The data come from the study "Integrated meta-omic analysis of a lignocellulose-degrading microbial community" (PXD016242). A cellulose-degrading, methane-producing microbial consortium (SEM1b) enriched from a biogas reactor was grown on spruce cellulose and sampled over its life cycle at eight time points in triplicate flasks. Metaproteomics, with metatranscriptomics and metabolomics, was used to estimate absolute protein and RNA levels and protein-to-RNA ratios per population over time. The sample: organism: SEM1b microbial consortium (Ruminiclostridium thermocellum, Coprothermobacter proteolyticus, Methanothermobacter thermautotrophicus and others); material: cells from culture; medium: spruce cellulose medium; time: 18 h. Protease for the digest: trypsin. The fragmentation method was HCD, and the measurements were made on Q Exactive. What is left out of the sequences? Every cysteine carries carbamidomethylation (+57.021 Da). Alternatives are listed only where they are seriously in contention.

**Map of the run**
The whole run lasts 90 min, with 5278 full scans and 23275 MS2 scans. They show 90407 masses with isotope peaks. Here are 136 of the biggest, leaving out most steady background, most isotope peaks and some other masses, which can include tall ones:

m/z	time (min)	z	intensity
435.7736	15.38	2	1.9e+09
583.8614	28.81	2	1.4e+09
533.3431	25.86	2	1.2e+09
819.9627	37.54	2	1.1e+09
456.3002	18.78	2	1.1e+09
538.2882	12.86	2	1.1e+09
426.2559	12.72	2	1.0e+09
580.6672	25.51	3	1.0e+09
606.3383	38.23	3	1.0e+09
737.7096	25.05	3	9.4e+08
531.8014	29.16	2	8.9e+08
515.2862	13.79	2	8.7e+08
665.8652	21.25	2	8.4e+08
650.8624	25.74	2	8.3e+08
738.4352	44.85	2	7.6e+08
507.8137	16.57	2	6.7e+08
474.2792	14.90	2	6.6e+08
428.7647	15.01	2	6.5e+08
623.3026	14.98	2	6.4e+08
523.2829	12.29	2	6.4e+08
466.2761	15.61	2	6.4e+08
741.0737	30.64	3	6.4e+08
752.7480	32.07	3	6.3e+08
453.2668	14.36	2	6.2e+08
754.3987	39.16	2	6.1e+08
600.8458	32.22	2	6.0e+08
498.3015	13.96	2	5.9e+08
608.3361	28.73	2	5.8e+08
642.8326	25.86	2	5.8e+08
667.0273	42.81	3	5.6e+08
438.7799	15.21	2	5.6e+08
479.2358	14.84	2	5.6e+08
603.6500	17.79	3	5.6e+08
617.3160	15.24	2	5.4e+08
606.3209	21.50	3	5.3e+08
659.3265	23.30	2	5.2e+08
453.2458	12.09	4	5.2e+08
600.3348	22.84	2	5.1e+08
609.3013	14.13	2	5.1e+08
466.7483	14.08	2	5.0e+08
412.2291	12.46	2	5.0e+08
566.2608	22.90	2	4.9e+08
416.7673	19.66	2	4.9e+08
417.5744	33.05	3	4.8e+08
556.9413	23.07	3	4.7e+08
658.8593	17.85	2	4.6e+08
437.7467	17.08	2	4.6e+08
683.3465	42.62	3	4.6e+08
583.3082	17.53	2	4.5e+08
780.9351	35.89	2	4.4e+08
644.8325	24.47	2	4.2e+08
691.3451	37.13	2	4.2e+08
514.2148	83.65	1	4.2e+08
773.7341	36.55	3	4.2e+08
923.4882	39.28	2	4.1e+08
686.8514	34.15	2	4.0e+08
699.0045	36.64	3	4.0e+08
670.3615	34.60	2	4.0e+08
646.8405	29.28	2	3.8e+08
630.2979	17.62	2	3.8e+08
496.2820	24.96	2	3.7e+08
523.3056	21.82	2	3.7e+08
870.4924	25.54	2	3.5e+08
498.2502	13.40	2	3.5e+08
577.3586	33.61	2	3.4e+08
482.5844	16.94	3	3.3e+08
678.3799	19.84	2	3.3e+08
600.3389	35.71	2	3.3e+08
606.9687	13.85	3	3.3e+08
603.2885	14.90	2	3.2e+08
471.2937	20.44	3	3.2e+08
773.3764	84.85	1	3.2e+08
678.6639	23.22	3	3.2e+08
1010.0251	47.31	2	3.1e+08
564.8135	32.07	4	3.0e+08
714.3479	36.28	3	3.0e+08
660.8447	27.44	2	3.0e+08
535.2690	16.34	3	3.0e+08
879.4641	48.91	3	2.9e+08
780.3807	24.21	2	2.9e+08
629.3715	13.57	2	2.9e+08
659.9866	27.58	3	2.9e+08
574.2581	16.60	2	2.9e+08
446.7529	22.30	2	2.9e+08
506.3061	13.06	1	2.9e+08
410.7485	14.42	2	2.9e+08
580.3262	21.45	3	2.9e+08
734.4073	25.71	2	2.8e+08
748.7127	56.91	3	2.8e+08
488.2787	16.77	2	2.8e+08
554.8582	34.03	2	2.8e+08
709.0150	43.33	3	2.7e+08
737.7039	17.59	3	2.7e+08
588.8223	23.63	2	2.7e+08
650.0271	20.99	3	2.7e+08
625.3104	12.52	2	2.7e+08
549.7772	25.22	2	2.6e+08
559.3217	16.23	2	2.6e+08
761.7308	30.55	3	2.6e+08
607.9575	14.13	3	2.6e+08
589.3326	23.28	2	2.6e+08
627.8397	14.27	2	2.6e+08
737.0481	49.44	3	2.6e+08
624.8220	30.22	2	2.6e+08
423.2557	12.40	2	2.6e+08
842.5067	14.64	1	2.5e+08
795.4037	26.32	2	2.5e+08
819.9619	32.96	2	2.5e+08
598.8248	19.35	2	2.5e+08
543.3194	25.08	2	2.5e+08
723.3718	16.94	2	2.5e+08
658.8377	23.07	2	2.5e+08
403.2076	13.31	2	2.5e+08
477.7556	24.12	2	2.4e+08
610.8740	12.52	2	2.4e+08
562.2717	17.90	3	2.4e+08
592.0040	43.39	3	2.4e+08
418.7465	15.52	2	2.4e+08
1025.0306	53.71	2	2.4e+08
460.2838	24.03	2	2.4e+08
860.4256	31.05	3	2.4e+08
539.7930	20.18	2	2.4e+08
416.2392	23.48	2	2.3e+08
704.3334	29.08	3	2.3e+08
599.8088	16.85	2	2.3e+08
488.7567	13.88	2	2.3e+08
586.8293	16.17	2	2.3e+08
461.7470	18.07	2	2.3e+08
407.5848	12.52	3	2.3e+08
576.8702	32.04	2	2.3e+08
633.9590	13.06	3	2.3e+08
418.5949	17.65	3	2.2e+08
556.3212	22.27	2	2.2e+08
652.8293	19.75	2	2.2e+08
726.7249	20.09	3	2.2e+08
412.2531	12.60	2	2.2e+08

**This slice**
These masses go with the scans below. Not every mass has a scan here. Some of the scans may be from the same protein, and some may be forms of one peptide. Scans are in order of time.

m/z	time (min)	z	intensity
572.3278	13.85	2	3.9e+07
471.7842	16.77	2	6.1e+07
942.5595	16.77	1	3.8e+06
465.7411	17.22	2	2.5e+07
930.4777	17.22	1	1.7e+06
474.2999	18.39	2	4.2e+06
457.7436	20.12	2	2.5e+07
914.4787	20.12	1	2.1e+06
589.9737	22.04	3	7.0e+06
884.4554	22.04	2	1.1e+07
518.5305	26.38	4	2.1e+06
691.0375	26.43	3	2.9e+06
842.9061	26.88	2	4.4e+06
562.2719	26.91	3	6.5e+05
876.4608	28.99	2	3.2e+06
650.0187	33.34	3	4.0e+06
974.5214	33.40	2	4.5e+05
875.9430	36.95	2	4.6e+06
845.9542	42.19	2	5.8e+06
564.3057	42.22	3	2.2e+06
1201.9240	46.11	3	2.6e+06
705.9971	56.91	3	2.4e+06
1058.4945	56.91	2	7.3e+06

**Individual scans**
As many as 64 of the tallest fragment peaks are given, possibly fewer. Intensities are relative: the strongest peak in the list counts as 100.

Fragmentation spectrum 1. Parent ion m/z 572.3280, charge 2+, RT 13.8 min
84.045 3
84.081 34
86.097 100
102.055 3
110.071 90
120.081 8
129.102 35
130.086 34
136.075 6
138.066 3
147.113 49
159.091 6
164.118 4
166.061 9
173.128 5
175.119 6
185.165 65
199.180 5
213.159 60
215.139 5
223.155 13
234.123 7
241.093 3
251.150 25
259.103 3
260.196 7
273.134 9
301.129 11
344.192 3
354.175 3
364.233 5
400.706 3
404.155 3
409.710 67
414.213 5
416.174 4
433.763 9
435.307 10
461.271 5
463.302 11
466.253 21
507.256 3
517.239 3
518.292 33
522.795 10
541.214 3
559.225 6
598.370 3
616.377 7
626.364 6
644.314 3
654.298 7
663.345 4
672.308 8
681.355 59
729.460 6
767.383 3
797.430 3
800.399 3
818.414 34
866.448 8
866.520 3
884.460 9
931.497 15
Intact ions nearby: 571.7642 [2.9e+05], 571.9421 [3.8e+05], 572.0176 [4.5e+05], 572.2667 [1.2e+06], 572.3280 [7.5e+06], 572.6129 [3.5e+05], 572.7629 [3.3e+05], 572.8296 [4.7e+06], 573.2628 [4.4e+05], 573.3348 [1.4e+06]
Annotation: y(1) +K = 147.113; y(2) +I = 260.196; y(5) +GGS = 461.271; y(6) +G = 518.292; y(7) +Y = 681.355; y(8) +H = 818.414; y(8)(2+) = 409.710; y(9) +L = 931.497; y(9)(2+) = 466.253; y(10)(2+) +L = 522.795; b(2) +VL = 213.159; b(4) +LH = 463.302; b(5) +Y = 626.364; b(8) +GGG = 797.430; b(9) +S = 884.460; y(1)-H2O = 129.102; y(1)-NH3 = 130.086; y(7)-H2O = 663.345; y(8)-H2O = 800.399; y(8)-H2O(2+) = 400.706; b(9)-H2O = 866.448; a(2) = 185.165; a(4) = 435.307; a(5) = 598.370; internal LH-CO = 223.155; internal LH = 251.150; internal GGGS = 259.103; internal HY-CO = 273.134; internal HY = 301.129; internal LLH = 364.233; internal LHY = 414.213; imm(K-NH3) = 84.081; imm(L/I) = 86.097; imm(H) = 110.071; imm(Y) = 136.075
Peptide: VLLHYGGGSIK [very strong]

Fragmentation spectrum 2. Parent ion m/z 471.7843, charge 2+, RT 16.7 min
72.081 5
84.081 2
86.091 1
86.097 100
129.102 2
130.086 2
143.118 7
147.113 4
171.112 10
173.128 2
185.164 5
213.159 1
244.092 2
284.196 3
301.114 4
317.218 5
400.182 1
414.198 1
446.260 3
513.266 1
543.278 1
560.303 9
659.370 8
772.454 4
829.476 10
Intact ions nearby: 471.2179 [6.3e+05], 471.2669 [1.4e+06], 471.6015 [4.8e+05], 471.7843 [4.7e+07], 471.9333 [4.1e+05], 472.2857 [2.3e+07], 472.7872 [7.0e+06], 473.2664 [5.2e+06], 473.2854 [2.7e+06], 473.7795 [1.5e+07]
Annotation: y(1) +K = 147.113; y(3) +GI = 317.218; y(4) +E = 446.260; y(5) +N = 560.303; y(6) +V = 659.370; y(7) +L = 772.454; y(8) +G = 829.476; b(2) +LG = 171.112; b(3) +L = 284.196; y(1)-H2O = 129.102; y(1)-NH3 = 130.086; y(5)-NH3 = 543.278; a(2) = 143.118; internal LV-CO = 185.164; internal LV = 213.159; internal NE = 244.092; internal NEG = 301.114; internal VNEG = 400.182; internal NEGI = 414.198; imm(V) = 72.081; imm(K-NH3) = 84.081; imm(L/I) = 86.097
Peptide: LGLVNEGIK [very strong]

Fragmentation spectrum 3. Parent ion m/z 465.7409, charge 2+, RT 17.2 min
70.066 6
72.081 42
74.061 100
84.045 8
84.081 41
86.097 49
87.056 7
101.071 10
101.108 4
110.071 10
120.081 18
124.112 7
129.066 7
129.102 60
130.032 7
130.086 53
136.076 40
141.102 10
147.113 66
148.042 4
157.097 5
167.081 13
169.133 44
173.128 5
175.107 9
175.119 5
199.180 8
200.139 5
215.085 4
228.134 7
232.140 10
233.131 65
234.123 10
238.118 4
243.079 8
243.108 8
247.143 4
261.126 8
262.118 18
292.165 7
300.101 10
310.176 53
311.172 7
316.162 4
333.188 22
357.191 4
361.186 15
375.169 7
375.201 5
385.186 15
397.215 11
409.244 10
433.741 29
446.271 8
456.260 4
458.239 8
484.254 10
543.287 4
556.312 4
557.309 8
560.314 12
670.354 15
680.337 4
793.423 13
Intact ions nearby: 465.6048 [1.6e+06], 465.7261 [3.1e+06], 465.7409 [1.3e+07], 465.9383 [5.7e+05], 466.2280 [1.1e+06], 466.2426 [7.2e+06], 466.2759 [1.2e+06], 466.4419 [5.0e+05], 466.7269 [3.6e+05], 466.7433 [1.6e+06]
Annotation: y(1) +K = 147.113; y(2) +Y = 310.176; y(3) +V = 409.244; y(4) +F = 556.312; y(5) +N = 670.354; b(2) +M[Oxidation]I = 261.126; b(3) +N = 375.169; y(1)-H2O = 129.102; y(1)-NH3 = 130.086; y(2)-H2O = 292.165; b(3)-CH4SO = 311.172; b(4)-CH4SO = 458.239; b(5)-CH4SO = 557.309; a(2) = 233.131; prec-CH4SO(2+) = 433.741; internal NFV = 361.186; internal INF = 375.201; imm(V) = 72.081; imm(K-NH3) = 84.081; imm(L/I) = 86.097; imm(N) = 87.056; imm(K) = 101.108; imm(F) = 120.081; imm(Y) = 136.076
Peptide: M[Oxidation]INFVYK [very strong]

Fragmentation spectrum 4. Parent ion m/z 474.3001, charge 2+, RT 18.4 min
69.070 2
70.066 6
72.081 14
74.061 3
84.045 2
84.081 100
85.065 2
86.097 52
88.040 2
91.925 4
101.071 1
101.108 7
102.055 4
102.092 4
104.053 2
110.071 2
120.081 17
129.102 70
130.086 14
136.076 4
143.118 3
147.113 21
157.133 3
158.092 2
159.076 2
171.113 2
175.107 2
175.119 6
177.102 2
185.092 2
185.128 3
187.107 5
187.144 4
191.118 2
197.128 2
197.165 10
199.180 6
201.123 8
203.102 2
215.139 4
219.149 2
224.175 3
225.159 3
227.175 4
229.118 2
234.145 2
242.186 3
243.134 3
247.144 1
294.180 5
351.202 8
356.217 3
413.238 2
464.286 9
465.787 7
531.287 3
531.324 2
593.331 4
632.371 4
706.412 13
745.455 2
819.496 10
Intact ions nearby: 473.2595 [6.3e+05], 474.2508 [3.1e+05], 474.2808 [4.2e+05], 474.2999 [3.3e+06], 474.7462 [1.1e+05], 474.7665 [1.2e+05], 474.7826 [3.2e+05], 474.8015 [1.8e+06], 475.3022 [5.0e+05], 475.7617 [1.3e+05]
Annotation: y(1) +K = 147.113; y(2) +F = 294.180; y(3) +G = 351.202; y(4) +L = 464.286; y(5) +E = 593.331; y(6) +L = 706.412; y(7) +L = 819.496; b(2) +KL = 242.186; y(1)-H2O = 129.102; y(1)-NH3 = 130.086; b(2)-H2O = 224.175; b(2)-NH3 = 225.159; b(4)-NH3(2+) = 234.145; a(1) = 101.108; prec-NH3(2+) = 465.787; internal LLE = 356.217; internal LELG = 413.238; imm(E-H2O) = 84.045; imm(K-NH3) = 84.081; imm(L/I) = 86.097; imm(E) = 102.055; imm(F) = 120.081
Peptide: KLLELGFK [very strong]

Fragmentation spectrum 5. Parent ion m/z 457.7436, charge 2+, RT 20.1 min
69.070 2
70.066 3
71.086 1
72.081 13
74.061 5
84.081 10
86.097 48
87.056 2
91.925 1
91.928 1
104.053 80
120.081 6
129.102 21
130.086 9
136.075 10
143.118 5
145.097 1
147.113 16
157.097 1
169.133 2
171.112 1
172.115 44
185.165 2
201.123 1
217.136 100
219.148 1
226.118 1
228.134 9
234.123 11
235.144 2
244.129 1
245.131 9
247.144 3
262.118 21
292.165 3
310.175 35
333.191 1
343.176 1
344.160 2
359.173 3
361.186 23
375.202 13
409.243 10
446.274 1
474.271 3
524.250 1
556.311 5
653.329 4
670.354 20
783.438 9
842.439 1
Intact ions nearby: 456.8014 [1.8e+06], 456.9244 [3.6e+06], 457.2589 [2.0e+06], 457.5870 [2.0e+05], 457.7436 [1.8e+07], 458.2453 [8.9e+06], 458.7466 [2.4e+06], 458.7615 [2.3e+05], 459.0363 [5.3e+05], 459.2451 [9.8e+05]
Against scan 3, the neutral mass is about 15.99 Da lighter. Shared peaks include that scan's y(1), y(2), y(3), y(4) and y(5). Shifted by that mass: that scan's b(2) to 245.131, b(3) to 359.173.
Annotation: y(1) +K = 147.113; y(2) +Y = 310.175; y(3) +V = 409.243; y(4) +F = 556.311; y(5) +N = 670.354; y(6) +I = 783.438; b(2) +MI = 245.131; b(3) +N = 359.173; y(1)-H2O = 129.102; y(1)-NH3 = 130.086; y(2)-H2O = 292.165; y(5)-NH3 = 653.329; a(2) = 217.136; internal FV-CO = 219.148; internal IN = 228.134; internal NF-CO = 234.123; internal FV = 247.144; internal NF = 262.118; internal NFV = 361.186; internal INF = 375.202; internal INFV = 474.271; internal NFVY = 524.250; imm(V) = 72.081; imm(K-NH3) = 84.081; imm(L/I) = 86.097; imm(N) = 87.056; imm(M) = 104.053; imm(F) = 120.081; imm(Y) = 136.075
Peptide: MINFVYK [very strong]

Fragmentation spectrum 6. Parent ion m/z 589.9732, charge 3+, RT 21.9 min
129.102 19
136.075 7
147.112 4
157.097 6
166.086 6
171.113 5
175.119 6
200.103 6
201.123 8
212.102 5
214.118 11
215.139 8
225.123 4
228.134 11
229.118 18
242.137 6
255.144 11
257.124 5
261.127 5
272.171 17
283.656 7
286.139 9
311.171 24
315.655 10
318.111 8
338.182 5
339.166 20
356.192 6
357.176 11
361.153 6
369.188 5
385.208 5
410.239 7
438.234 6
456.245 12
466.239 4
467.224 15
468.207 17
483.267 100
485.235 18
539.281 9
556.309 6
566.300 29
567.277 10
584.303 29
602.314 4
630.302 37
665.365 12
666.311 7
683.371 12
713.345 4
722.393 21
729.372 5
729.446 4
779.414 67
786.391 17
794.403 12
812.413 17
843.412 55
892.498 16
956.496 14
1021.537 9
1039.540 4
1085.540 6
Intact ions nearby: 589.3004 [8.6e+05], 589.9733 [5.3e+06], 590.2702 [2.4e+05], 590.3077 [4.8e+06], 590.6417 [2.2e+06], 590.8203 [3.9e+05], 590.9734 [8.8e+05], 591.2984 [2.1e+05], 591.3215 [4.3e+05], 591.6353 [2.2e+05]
Annotation: y(1) +R = 175.119; y(2) +P = 272.171; y(4) +PN = 483.267; y(4)(2+) = 242.137; y(5) +M[Oxidation] = 630.302; y(5)(2+) = 315.655; y(6) +V = 729.372; y(7) +G = 786.391; y(8) +G = 843.412; y(9) +L = 956.496; y(10) +E = 1085.540; b(2) +QA = 200.103; b(3) +G = 257.124; b(4) +V = 356.192; b(5) +E = 485.235; b(6) +V = 584.303; b(7) +V = 683.371; b(8) +E = 812.413; b(11) +LGG = 1039.540; y(2)-NH3 = 255.144; y(3)-NH3 = 369.188; y(4)-NH3 = 466.239; y(5)-CH4SO = 566.300; y(5)-CH4SO(2+) = 283.656; y(7)-CH4SO = 722.393; y(8)-CH4SO = 779.414; y(9)-CH4SO = 892.498; b(4)-H2O = 338.182; b(4)-NH3 = 339.166; b(5)-H2O = 467.224; b(5)-NH3 = 468.207; b(6)-NH3 = 567.277; b(7)-H2O = 665.365; b(8)-H2O = 794.403; b(11)-H2O = 1021.537; a(6) = 556.309; internal GV-CO = 129.102; internal GV = 157.097; internal LG = 171.113; internal VE-CO = 201.123; internal PN = 212.102; internal GGV = 214.118; internal AGV = 228.134; internal VE = 229.118; internal GVE = 286.139; internal AGVE = 357.176; internal GGVM[Oxidation] = 361.153; internal GVEV = 385.208
Peptide: QAGVEVVELGGVM[Oxidation]PNPR [very strong]

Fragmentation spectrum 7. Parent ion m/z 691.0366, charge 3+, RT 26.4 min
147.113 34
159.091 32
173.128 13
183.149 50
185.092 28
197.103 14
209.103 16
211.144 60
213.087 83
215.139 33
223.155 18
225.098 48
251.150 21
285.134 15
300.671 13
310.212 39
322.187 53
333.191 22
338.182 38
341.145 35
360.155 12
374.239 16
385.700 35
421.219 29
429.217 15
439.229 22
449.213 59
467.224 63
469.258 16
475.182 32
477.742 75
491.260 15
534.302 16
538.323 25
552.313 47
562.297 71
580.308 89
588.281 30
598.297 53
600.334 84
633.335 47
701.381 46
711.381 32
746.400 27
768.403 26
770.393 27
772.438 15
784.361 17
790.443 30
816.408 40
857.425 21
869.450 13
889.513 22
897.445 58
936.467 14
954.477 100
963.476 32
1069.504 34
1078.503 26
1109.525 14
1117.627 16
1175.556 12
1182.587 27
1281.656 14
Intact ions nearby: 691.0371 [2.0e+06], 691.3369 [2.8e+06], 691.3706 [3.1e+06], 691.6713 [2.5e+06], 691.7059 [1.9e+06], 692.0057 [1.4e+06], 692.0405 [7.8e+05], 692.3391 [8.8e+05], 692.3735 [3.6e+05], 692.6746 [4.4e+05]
Annotation: y(1) +K = 147.113; y(2) +W = 333.191; y(4) +GT = 491.260; y(5) +A = 562.297; y(6) +A = 633.335; y(7) +H = 770.393; y(7)(2+) = 385.700; y(8) +S = 857.425; y(8)(2+) = 429.217; y(9) +P = 954.477; y(9)(2+) = 477.742; y(10) +D = 1069.504; y(11) +L = 1182.587; y(12) +V = 1281.656; y(14)(2+) +PI = 746.400; b(4) = 467.224; b(5) +L = 580.308; b(7) +PI = 790.443; b(8) +V = 889.513; b(10) +LD = 1117.627; y(9)-H2O = 936.467; b(4)-H2O = 449.213; b(7)-H2O = 772.438; a(2) = 215.139; a(4) = 439.229; a(5) = 552.313; internal LP-CO = 183.149; internal PS = 185.092; internal SH-CO = 197.103; internal HA = 209.103; internal LP = 211.144; internal DP = 213.087; internal HL-CO = 223.155; internal SH = 225.098; internal HL = 251.150; internal PIV = 310.212; internal LSH = 338.182; internal PIVLD = 538.323; imm(W) = 159.091
Peptide: ELSHLPIVLDPSHAAGTWK [very strong]
Probably co-isolated: IAHFEIGEPDFDTPENIK [z=3] - b(3) = 322.187; y(3) = 374.239; b(4) = 469.258; b(5) = 598.297; y(5) = 600.334; y(6) = 701.381; b(6) = 711.381; b(7) = 768.403; y(7) = 816.408; b(8) = 897.445; y(8) = 963.476; y(9) = 1078.503; b(10) = 1109.525; y(10) = 1175.556

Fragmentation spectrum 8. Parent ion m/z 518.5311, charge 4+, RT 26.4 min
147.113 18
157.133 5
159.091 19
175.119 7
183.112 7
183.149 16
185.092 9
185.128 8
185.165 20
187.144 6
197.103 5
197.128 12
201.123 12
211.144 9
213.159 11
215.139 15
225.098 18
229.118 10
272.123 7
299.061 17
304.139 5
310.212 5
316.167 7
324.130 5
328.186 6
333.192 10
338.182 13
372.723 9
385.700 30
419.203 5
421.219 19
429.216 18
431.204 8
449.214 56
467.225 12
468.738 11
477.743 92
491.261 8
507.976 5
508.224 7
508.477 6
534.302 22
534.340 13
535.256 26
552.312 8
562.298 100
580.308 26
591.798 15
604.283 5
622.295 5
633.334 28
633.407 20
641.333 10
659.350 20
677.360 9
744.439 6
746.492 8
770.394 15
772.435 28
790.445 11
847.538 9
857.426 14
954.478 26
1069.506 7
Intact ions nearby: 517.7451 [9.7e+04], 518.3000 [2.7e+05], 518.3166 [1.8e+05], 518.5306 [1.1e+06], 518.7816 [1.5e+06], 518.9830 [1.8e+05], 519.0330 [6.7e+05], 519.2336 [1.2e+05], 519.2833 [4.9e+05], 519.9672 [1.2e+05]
The same neutral mass as scan 7, in a different charge state and at about the same time. Shared peaks include scan 7's y(6), y(7), y(7)(2+), y(8), y(8)(2+), y(9), y(9)(2+) and y(10).
Annotation: y(1) +K = 147.113; y(2) +W = 333.192; y(4) +GT = 491.261; y(5) +A = 562.298; y(6) +A = 633.334; y(7) +H = 770.394; y(7)(2+) = 385.700; y(8) +S = 857.426; y(8)(2+) = 429.216; y(9) +P = 954.478; y(9)(2+) = 477.743; y(10) +D = 1069.506; y(10)(2+) = 535.256; y(11)(2+) +L = 591.798; y(12)(2+) +V = 641.333; b(4) = 467.225; b(5) +L = 580.308; b(6) +P = 677.360; b(7) +I = 790.445; y(2)-NH3 = 316.167; y(9)-H2O(2+) = 468.738; b(4)-H2O = 449.214; b(6)-H2O = 659.350; b(7)-H2O = 772.435; a(2) = 215.139; a(5) = 552.312; internal LS-H2O = 183.112; internal LP-CO = 183.149; internal PS = 185.092; internal IV-CO = 185.165; internal SH-CO = 197.103; internal LS = 201.123; internal LP = 211.144; internal IV = 213.159; internal SH = 225.098; internal LD = 229.118; internal PIV = 310.212; internal VLD = 328.186; internal LSH = 338.182; imm(W) = 159.091
Peptide: ELSHLPIVLDPSHAAGTWK [very strong]

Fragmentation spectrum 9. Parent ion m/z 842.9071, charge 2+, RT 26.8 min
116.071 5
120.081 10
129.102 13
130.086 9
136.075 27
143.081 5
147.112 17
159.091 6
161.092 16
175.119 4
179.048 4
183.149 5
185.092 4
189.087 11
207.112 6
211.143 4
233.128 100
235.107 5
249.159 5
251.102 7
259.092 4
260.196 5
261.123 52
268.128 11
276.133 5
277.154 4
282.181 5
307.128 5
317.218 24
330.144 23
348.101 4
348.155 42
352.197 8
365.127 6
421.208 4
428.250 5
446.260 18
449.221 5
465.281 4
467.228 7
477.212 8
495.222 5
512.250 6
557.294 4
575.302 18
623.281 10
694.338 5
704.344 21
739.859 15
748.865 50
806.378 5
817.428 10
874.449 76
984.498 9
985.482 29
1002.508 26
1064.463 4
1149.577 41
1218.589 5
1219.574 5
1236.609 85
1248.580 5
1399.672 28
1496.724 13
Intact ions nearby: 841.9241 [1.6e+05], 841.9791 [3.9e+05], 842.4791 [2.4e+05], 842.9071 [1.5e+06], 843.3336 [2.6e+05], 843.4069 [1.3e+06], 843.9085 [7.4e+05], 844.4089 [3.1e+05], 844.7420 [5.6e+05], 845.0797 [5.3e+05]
Annotation: y(1) +K = 147.112; y(2) +L = 260.196; y(3) +G = 317.218; y(4) +E = 446.260; y(5) +E = 575.302; y(6) +E = 704.344; y(7) +L = 817.428; y(8) +G = 874.449; y(9) +Q = 1002.508; y(10) +F = 1149.577; y(11) +S = 1236.609; y(12) +Y = 1399.672; y(13) +P = 1496.724; y(13)(2+) = 748.865; b(2) +TS = 189.087; y(1)-H2O = 129.102; y(1)-NH3 = 130.086; y(4)-H2O = 428.250; y(5)-H2O = 557.294; y(9)-H2O = 984.498; y(9)-NH3 = 985.482; y(11)-H2O = 1218.589; y(11)-NH3 = 1219.574; y(13)-H2O(2+) = 739.859; b(3)-H2O = 268.128; a(2) = 161.092; internal SP = 185.092; internal SF-CO = 207.112; internal PY-CO = 233.128; internal SF = 235.107; internal YS = 251.102; internal EE = 259.092; internal PY = 261.123; internal FQ = 276.133; internal SPY-H2O = 330.144; internal SPY = 348.155; internal PYSF = 495.222; internal PYSFQ = 623.281; imm(F) = 120.081; imm(Y) = 136.075
Peptide: TSPYSFQGLEEEGLK [very strong]

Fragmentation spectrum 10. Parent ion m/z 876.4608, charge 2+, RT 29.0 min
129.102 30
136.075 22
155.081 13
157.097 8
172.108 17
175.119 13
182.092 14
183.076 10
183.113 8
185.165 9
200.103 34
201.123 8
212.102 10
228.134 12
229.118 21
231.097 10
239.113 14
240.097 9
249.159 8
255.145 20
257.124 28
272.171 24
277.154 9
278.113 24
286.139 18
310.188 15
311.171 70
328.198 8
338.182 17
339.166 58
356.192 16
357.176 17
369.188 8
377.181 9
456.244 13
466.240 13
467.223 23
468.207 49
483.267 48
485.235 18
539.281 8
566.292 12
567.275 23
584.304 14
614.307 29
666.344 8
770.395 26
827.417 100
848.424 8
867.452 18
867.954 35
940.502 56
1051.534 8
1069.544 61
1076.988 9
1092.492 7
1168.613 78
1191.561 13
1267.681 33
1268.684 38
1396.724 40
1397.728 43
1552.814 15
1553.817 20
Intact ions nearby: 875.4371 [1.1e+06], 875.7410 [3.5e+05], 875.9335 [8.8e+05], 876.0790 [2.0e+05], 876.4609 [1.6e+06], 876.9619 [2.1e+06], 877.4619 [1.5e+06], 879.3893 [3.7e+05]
Against scan 6, the neutral mass is about 15.99 Da lighter. Recurring here: that scan's b(2), b(3), b(4), b(5), b(6), y(1), y(2) and y(4). Moved by the same mass: scan 6's y(5) to 614.307, y(7) to 770.395, y(8) to 827.417, y(9) to 940.502, y(10) to 1069.544.
Annotation: y(1) +R = 175.119; y(2) +P = 272.171; y(4) +PN = 483.267; y(5) +M = 614.307; y(7) +GV = 770.395; y(8) +G = 827.417; y(9) +L = 940.502; y(10) +E = 1069.544; y(11) +V = 1168.613; y(12) +V = 1267.681; y(13) +E = 1396.724; y(15) +GV = 1552.814; b(2) +QA = 200.103; b(3) +G = 257.124; b(4) +V = 356.192; b(5) +E = 485.235; b(6) +V = 584.304; y(2)-NH3 = 255.145; y(3)-NH3 = 369.188; y(4)-NH3 = 466.240; y(10)-H2O = 1051.534; b(2)-H2O = 182.092; b(2)-NH3 = 183.076; b(3)-H2O = 239.113; b(3)-NH3 = 240.097; b(4)-H2O = 338.182; b(4)-NH3 = 339.166; b(5)-H2O = 467.223; b(5)-NH3 = 468.207; b(6)-H2O = 566.292; b(6)-NH3 = 567.275; b(7)-NH3 = 666.344; a(2) = 172.108; a(4) = 328.198; prec-H2O(2+) = 867.452; internal GV-CO = 129.102; internal GV = 157.097; internal VE-CO = 201.123; internal PN = 212.102; internal AGV = 228.134; internal VE = 229.118; internal GVE = 286.139; internal AGVE = 357.176; prec-H2O(2+) M+1 = 867.954; y(12) M+1 = 1268.684; y(13) M+1 = 1397.728; y(15) M+1 = 1553.817
Peptide: QAGVEVVELGGVMPNPR [very strong]

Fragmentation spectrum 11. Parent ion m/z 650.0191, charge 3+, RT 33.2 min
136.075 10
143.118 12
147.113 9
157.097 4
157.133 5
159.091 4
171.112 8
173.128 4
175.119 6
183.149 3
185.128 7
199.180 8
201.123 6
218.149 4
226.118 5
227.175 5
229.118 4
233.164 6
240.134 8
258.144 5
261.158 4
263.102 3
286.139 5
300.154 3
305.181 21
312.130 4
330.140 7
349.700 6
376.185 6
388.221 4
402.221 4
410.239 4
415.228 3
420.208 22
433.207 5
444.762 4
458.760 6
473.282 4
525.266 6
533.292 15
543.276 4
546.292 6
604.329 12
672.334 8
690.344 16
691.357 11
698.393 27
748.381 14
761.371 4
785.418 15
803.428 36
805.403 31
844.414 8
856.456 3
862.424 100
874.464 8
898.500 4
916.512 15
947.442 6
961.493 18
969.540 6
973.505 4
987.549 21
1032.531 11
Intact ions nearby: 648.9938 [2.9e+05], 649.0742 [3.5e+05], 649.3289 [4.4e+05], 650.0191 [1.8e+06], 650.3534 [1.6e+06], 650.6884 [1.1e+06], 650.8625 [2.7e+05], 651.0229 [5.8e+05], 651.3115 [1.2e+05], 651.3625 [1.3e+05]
Annotation: y(1) +K = 147.113; y(2) +A = 218.149; y(3) +S = 305.181; y(4) +D = 420.208; y(5) +I = 533.292; y(6) +A = 604.329; y(7) +S = 691.357; y(8) +G = 748.381; y(9) +G = 805.403; y(10) +G = 862.424; y(11) +V = 961.493; y(12) +A = 1032.531; b(2) +EK = 258.144; b(5) +GID = 543.276; b(6) +F = 690.344; b(7) +I = 803.428; b(7)(2+) = 402.221; b(8) +L = 916.512; b(8)(2+) = 458.760; b(9) +A = 987.549; y(2)-NH3 = 201.123; y(10)-H2O = 844.414; b(2)-H2O = 240.134; b(4)-H2O = 410.239; b(5)-H2O = 525.266; b(6)-H2O = 672.334; b(7)-H2O = 785.418; b(8)-H2O = 898.500; b(9)-H2O = 969.540; internal GI-CO = 143.118; internal VG = 157.097; internal LA-CO = 157.133; internal GI = 171.112; internal LA = 185.128; internal IL-CO = 199.180; internal IL = 227.175; internal ID = 229.118; internal FI-CO = 233.164; internal FI = 261.158; internal DF = 263.102; internal GID = 286.139; internal AID = 300.154; internal IDF = 376.185; internal GIDF = 433.207
Peptide: EKGIDFILAVGGGSAIDSAK [very strong]

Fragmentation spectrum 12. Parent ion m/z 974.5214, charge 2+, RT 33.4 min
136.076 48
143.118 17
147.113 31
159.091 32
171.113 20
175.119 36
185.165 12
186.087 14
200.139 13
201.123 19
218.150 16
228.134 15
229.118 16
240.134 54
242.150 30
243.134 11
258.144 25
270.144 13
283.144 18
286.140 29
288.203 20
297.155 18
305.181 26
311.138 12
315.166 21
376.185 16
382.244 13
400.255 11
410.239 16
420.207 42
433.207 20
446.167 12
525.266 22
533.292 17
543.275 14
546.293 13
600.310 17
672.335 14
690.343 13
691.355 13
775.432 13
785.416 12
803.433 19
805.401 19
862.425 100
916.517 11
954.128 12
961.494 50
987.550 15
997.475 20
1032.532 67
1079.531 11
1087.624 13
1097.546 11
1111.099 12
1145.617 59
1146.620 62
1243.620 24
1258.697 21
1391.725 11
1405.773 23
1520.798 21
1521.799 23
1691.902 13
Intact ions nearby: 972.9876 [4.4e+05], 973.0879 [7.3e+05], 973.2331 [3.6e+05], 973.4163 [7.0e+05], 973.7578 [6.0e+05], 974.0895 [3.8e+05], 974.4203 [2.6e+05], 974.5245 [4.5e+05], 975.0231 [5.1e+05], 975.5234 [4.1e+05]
Same neutral mass as scan 11, at another charge and at about the same time. Shared peaks include scan 11's y(3), y(4), y(5), y(7), y(9), y(10), y(11) and y(12).
Annotation: y(1) +K = 147.113; y(2) +A = 218.150; y(3) +S = 305.181; y(4) +D = 420.207; y(5) +I = 533.292; y(7) +SA = 691.355; y(9) +GG = 805.401; y(10) +G = 862.425; y(11) +V = 961.494; y(12) +A = 1032.532; y(13) +L = 1145.617; y(14) +I = 1258.697; y(15) +F = 1405.773; y(16) +D = 1520.798; b(2) +EK = 258.144; b(3) +G = 315.166; b(5) +ID = 543.275; b(6) +F = 690.343; b(7) +I = 803.433; b(8) +L = 916.517; b(9) +A = 987.550; y(2)-H2O = 200.139; y(2)-NH3 = 201.123; b(2)-H2O = 240.134; b(3)-H2O = 297.155; b(4)-H2O = 410.239; b(5)-H2O = 525.266; b(6)-H2O = 672.335; b(7)-H2O = 785.416; a(7) = 775.432; internal GI-CO = 143.118; internal GI = 171.113; internal AVG = 228.134; internal ID = 229.118; internal GID = 286.140; internal IDF = 376.185; internal GIDF = 433.207; y(13) M+1 = 1146.620; y(16) M+1 = 1521.799
Peptide: EKGIDFILAVGGGSAIDSAK [very strong]

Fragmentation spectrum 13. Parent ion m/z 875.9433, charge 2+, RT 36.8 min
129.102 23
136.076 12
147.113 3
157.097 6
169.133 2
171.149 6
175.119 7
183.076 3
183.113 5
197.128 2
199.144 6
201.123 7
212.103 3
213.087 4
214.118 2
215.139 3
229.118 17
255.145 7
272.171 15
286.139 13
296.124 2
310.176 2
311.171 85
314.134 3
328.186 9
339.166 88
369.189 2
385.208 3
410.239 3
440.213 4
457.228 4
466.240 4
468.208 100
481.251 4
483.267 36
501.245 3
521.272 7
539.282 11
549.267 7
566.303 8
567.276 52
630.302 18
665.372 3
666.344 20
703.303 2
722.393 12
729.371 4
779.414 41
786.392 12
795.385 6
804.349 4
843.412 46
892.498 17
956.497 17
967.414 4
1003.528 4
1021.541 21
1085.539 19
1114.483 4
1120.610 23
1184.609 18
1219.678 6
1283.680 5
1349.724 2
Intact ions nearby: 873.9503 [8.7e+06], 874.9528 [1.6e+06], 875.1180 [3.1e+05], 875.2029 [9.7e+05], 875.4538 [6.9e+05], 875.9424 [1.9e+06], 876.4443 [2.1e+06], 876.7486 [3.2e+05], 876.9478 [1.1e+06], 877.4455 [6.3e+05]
Compared with scan 6, this peptide measures about 17.03 Da lighter. The peaks in common include that scan's y(2), y(4), y(5), y(6), y(7), y(8), y(9) and y(10). Moved by the same mass: scan 6's b(2) to 183.076, b(4) to 339.166, b(5) to 468.208, b(6) to 567.276, b(7) to 666.344.
Annotation: y(1) +R = 175.119; y(2) +P = 272.171; y(4) +PN = 483.267; y(5) +M[Oxidation] = 630.302; y(6) +V = 729.371; y(7) +G = 786.392; y(8) +G = 843.412; y(9) +L = 956.497; y(10) +E = 1085.539; y(11) +V = 1184.609; y(12) +V = 1283.680; b(2) +[Gln->pyro-Glu]-QA = 183.076; b(4) +GV = 339.166; b(5) +E = 468.208; b(6) +V = 567.276; b(7) +V = 666.344; b(8) +E = 795.385; y(2)-NH3 = 255.145; y(3)-NH3 = 369.189; y(4)-NH3 = 466.240; y(5)-CH4SO = 566.303; y(6)-CH4SO = 665.372; y(7)-CH4SO = 722.393; y(8)-CH4SO = 779.414; y(9)-CH4SO = 892.498; y(10)-CH4SO = 1021.541; y(11)-CH4SO = 1120.610; y(12)-CH4SO = 1219.678; b(6)-H2O = 549.267; a(3) = 212.103; a(4) = 311.171; a(5) = 440.213; a(6) = 539.282; internal GV-CO = 129.102; internal GV = 157.097; internal VV-CO = 171.149; internal VV = 199.144; internal VE-CO = 201.123; internal GGV = 214.118; internal VE = 229.118; internal GVE = 286.139; internal VEV-H2O = 310.176; internal VEV = 328.186; internal GVEV = 385.208; internal EVVE = 457.228
Peptide: [Gln->pyro-Glu]-QAGVEVVELGGVM[Oxidation]PNPR [very strong]

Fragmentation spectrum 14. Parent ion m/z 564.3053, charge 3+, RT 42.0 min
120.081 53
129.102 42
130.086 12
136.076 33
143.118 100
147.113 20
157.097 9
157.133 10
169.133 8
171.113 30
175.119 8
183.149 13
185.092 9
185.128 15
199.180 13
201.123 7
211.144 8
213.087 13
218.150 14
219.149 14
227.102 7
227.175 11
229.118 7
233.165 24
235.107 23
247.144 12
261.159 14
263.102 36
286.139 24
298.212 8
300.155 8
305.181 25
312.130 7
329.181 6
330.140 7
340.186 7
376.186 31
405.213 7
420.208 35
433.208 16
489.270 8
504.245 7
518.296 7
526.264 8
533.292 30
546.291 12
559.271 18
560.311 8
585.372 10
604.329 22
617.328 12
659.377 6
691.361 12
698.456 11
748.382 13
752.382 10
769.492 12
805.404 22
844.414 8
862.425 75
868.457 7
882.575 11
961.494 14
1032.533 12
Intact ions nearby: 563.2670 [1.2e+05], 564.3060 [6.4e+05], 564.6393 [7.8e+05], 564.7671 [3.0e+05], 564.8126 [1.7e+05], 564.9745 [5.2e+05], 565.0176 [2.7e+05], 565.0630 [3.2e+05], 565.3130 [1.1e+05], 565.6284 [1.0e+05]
Compared with scan 12, this peptide measures about 257.13 Da lighter. The peaks in common include scan 12's y(3), y(4), y(5), y(7), y(9), y(10), y(11) and y(12). Moved by the same mass: that scan's b(5) to 286.139 (b(3) here), b(6) to 433.208 (b(4) here), b(7) to 546.291 (b(5) here), b(8) to 659.377 (b(6) here).
Annotation: y(1) +K = 147.113; y(2) +A = 218.150; y(3) +S = 305.181; y(4) +D = 420.208; y(5) +I = 533.292; y(6) +A = 604.329; y(7) +S = 691.361; y(8) +G = 748.382; y(9) +G = 805.404; y(10) +G = 862.425; y(11) +V = 961.494; y(12) +A = 1032.533; b(2) +GI = 171.113; b(3) +D = 286.139; b(4) +F = 433.208; b(5) +I = 546.291; b(6) +L = 659.377; y(1)-H2O = 129.102; y(1)-NH3 = 130.086; y(2)-NH3 = 201.123; y(10)-H2O = 844.414; y(16)-NH3(2+) = 752.382; a(2) = 143.118; a(4) = 405.213; a(5) = 518.296; internal VG = 157.097; internal LA-CO = 157.133; internal LA = 185.128; internal IL-CO = 199.180; internal IL = 227.175; internal ID = 229.118; internal FI-CO = 233.165; internal DF-CO = 235.107; internal FI = 261.159; internal DF = 263.102; internal ILA = 298.212; internal AID = 300.155; internal GSAI = 329.181; internal IDF = 376.186; internal IDFI = 489.270; imm(F) = 120.081
Peptide: GIDFILAVGGGSAIDSAK [very strong]

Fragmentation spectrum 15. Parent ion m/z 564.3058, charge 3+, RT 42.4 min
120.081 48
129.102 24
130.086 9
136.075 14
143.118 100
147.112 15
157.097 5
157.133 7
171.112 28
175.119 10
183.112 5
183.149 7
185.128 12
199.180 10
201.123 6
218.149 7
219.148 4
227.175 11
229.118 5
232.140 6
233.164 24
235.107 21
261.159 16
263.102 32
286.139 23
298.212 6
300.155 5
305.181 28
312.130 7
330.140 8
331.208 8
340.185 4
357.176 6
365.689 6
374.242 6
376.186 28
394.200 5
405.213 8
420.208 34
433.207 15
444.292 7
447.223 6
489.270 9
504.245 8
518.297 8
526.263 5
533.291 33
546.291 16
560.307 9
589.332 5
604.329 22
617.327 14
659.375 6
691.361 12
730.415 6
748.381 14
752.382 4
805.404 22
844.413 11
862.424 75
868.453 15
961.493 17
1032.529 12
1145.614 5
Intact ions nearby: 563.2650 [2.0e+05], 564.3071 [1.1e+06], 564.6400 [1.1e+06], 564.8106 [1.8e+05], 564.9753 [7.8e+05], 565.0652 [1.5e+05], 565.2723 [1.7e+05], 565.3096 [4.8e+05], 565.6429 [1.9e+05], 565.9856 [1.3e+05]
The same precursor as scan 14 and at about the same time. Recurring here: scan 14's y(5), y(6), y(7), y(8), y(9), y(10), y(11) and y(12).
Annotation: y(1) +K = 147.112; y(2) +A = 218.149; y(3) +S = 305.181; y(4) +D = 420.208; y(5) +I = 533.291; y(6) +A = 604.329; y(7) +S = 691.361; y(8) +G = 748.381; y(9) +G = 805.404; y(10) +G = 862.424; y(11) +V = 961.493; y(12) +A = 1032.529; y(13) +L = 1145.614; b(2) +GI = 171.112; b(3) +D = 286.139; b(4) +F = 433.207; b(5) +I = 546.291; b(6) +L = 659.375; b(7) +A = 730.415; y(1)-H2O = 129.102; y(1)-NH3 = 130.086; y(2)-NH3 = 201.123; y(8)-H2O(2+) = 365.689; y(9)-H2O(2+) = 394.200; y(10)-H2O = 844.413; y(16)-NH3(2+) = 752.382; a(2) = 143.118; a(4) = 405.213; a(5) = 518.297; internal VG = 157.097; internal LA-CO = 157.133; internal LA = 185.128; internal IL-CO = 199.180; internal IL = 227.175; internal ID = 229.118; internal FI-CO = 233.164; internal DF-CO = 235.107; internal FI = 261.159; internal DF = 263.102; internal ILA = 298.212; internal AID = 300.155; internal FIL = 374.242; internal IDF = 376.186; internal IDFI = 489.270; imm(F) = 120.081
Peptide: GIDFILAVGGGSAIDSAK [very strong]

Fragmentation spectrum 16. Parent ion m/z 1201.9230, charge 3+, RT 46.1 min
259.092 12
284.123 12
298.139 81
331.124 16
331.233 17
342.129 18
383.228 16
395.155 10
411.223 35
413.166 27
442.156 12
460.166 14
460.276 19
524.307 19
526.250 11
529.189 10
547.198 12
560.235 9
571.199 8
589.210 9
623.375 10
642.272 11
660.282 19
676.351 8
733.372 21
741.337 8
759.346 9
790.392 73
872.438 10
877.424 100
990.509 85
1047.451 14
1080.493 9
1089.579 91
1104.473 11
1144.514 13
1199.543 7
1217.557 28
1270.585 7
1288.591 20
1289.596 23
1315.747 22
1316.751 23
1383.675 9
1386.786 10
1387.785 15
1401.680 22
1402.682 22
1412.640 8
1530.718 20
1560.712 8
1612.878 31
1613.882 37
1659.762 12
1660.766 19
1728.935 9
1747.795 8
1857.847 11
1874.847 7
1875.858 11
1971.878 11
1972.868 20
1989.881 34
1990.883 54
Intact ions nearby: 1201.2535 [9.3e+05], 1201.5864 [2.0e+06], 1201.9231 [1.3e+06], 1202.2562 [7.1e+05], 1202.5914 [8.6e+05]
Annotation: -
Peptide: not identified

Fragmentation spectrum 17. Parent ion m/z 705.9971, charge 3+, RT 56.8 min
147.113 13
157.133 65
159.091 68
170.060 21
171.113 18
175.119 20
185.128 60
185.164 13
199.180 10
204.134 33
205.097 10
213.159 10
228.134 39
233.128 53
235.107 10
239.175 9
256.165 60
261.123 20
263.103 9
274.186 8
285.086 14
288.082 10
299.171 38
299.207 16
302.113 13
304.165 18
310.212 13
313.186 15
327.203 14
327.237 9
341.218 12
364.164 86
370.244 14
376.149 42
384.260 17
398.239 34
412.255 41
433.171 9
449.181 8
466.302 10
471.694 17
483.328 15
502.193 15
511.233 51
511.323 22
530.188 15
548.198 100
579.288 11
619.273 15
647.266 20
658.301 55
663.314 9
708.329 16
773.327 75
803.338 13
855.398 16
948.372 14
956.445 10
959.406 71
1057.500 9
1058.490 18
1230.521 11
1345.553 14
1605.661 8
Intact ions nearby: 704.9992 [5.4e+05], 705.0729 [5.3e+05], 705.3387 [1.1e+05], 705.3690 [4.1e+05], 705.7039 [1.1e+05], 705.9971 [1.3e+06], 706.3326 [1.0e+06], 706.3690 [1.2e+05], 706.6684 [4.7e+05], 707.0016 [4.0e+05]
Annotation: y(1) +K = 147.113; y(2) +G = 204.134; y(3) +C = 364.164; y(4) +F = 511.233; y(5) +F = 658.301; y(6) +D = 773.327; y(7) +W = 959.406; y(10) +GDV = 1230.521; y(11) +D = 1345.553; y(13) +PY = 1605.661; y(13)(2+) = 803.338; b(2) +AI = 185.128; b(3) +A = 256.165; b(5) +VG = 412.255; b(6) +V = 511.323; y(7)-NH3(2+) = 471.694; a(2) = 157.133; a(5) = 384.260; a(6) = 483.328; prec(2+) = 1058.490; internal AV = 171.113; internal AVG = 228.134; internal PY-CO = 233.128; internal DF-CO = 235.107; internal PY = 261.123; internal DF = 263.103; internal DGD = 288.082; internal WD = 302.113; internal AVGV = 327.203; internal IAVG = 341.218; internal PYD = 376.149; internal PYDG = 433.171; internal WDF = 449.181; internal PYDGD = 548.198; internal PYDGDV = 647.266; imm(W) = 159.091
Peptide: AIAVGVPYDGDVWDFFCGK [very strong]

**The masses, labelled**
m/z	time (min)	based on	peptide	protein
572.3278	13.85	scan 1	VLLHYGGGSIK	Iron-containing alcohol dehydrogenase (A3DBL3)
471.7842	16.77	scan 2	LGLVNEGIK	Iron-containing alcohol dehydrogenase (A3DBL3)
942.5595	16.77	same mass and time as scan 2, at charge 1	LGLVNEGIK	Iron-containing alcohol dehydrogenase (A3DBL3)
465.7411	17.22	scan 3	M[Oxidation]INFVYK	Iron-containing alcohol dehydrogenase (A3DBL3)
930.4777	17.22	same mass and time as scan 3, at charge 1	M[Oxidation]INFVYK	Iron-containing alcohol dehydrogenase (A3DBL3)
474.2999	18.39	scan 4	KLLELGFK	Phospho-2-dehydro-3-deoxyheptonate aldolase (A3DDT5)
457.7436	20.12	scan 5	MINFVYK	Iron-containing alcohol dehydrogenase (A3DBL3)
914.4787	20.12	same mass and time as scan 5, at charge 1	MINFVYK	Iron-containing alcohol dehydrogenase (A3DBL3)
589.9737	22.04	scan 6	QAGVEVVELGGVM[Oxidation]PNPR	Iron-containing alcohol dehydrogenase (A3DBL3)
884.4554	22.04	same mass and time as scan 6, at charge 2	QAGVEVVELGGVM[Oxidation]PNPR	Iron-containing alcohol dehydrogenase (A3DBL3)
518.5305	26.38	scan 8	ELSHLPIVLDPSHAAGTWK	Phospho-2-dehydro-3-deoxyheptonate aldolase (A3DDT5)
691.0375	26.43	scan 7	ELSHLPIVLDPSHAAGTWK	Phospho-2-dehydro-3-deoxyheptonate aldolase (A3DDT5)
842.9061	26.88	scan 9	TSPYSFQGLEEEGLK	Phospho-2-dehydro-3-deoxyheptonate aldolase (A3DDT5)
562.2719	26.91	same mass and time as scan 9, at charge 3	TSPYSFQGLEEEGLK	Phospho-2-dehydro-3-deoxyheptonate aldolase (A3DDT5)
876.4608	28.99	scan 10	QAGVEVVELGGVMPNPR	Iron-containing alcohol dehydrogenase (A3DBL3)
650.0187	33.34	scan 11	EKGIDFILAVGGGSAIDSAK	Iron-containing alcohol dehydrogenase (A3DBL3)
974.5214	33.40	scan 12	EKGIDFILAVGGGSAIDSAK	Iron-containing alcohol dehydrogenase (A3DBL3)
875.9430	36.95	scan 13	[Gln->pyro-Glu]-QAGVEVVELGGVM[Oxidation]PNPR	Iron-containing alcohol dehydrogenase (A3DBL3)
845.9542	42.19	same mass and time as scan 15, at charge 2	GIDFILAVGGGSAIDSAK	Iron-containing alcohol dehydrogenase (A3DBL3)
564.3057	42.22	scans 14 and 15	GIDFILAVGGGSAIDSAK	Iron-containing alcohol dehydrogenase (A3DBL3)
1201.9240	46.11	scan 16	unknown	-
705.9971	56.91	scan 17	AIAVGVPYDGDVWDFFCGK	Iron-containing alcohol dehydrogenase (A3DBL3)
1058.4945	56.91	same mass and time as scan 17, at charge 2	AIAVGVPYDGDVWDFFCGK	Iron-containing alcohol dehydrogenase (A3DBL3)

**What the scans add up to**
- Scans 1, 2, 3, 5, 6, 10, 11, 12, 13, 14, 15 and 17: 7 peptides of Iron-containing alcohol dehydrogenase (Cthe_0101, A3DBL3, Acetivibrio thermocellus). These scans cover residues 1-7, 33-43, 57-82 and 86-124 of its 389 residues.
- Scans 4, 7, 8 and 9: 3 peptides of Phospho-2-dehydro-3-deoxyheptonate aldolase (Cthe_0880, A3DDT5, Acetivibrio thermocellus). These scans cover residues 20-27, 134-148 and 260-278 of its 338 residues.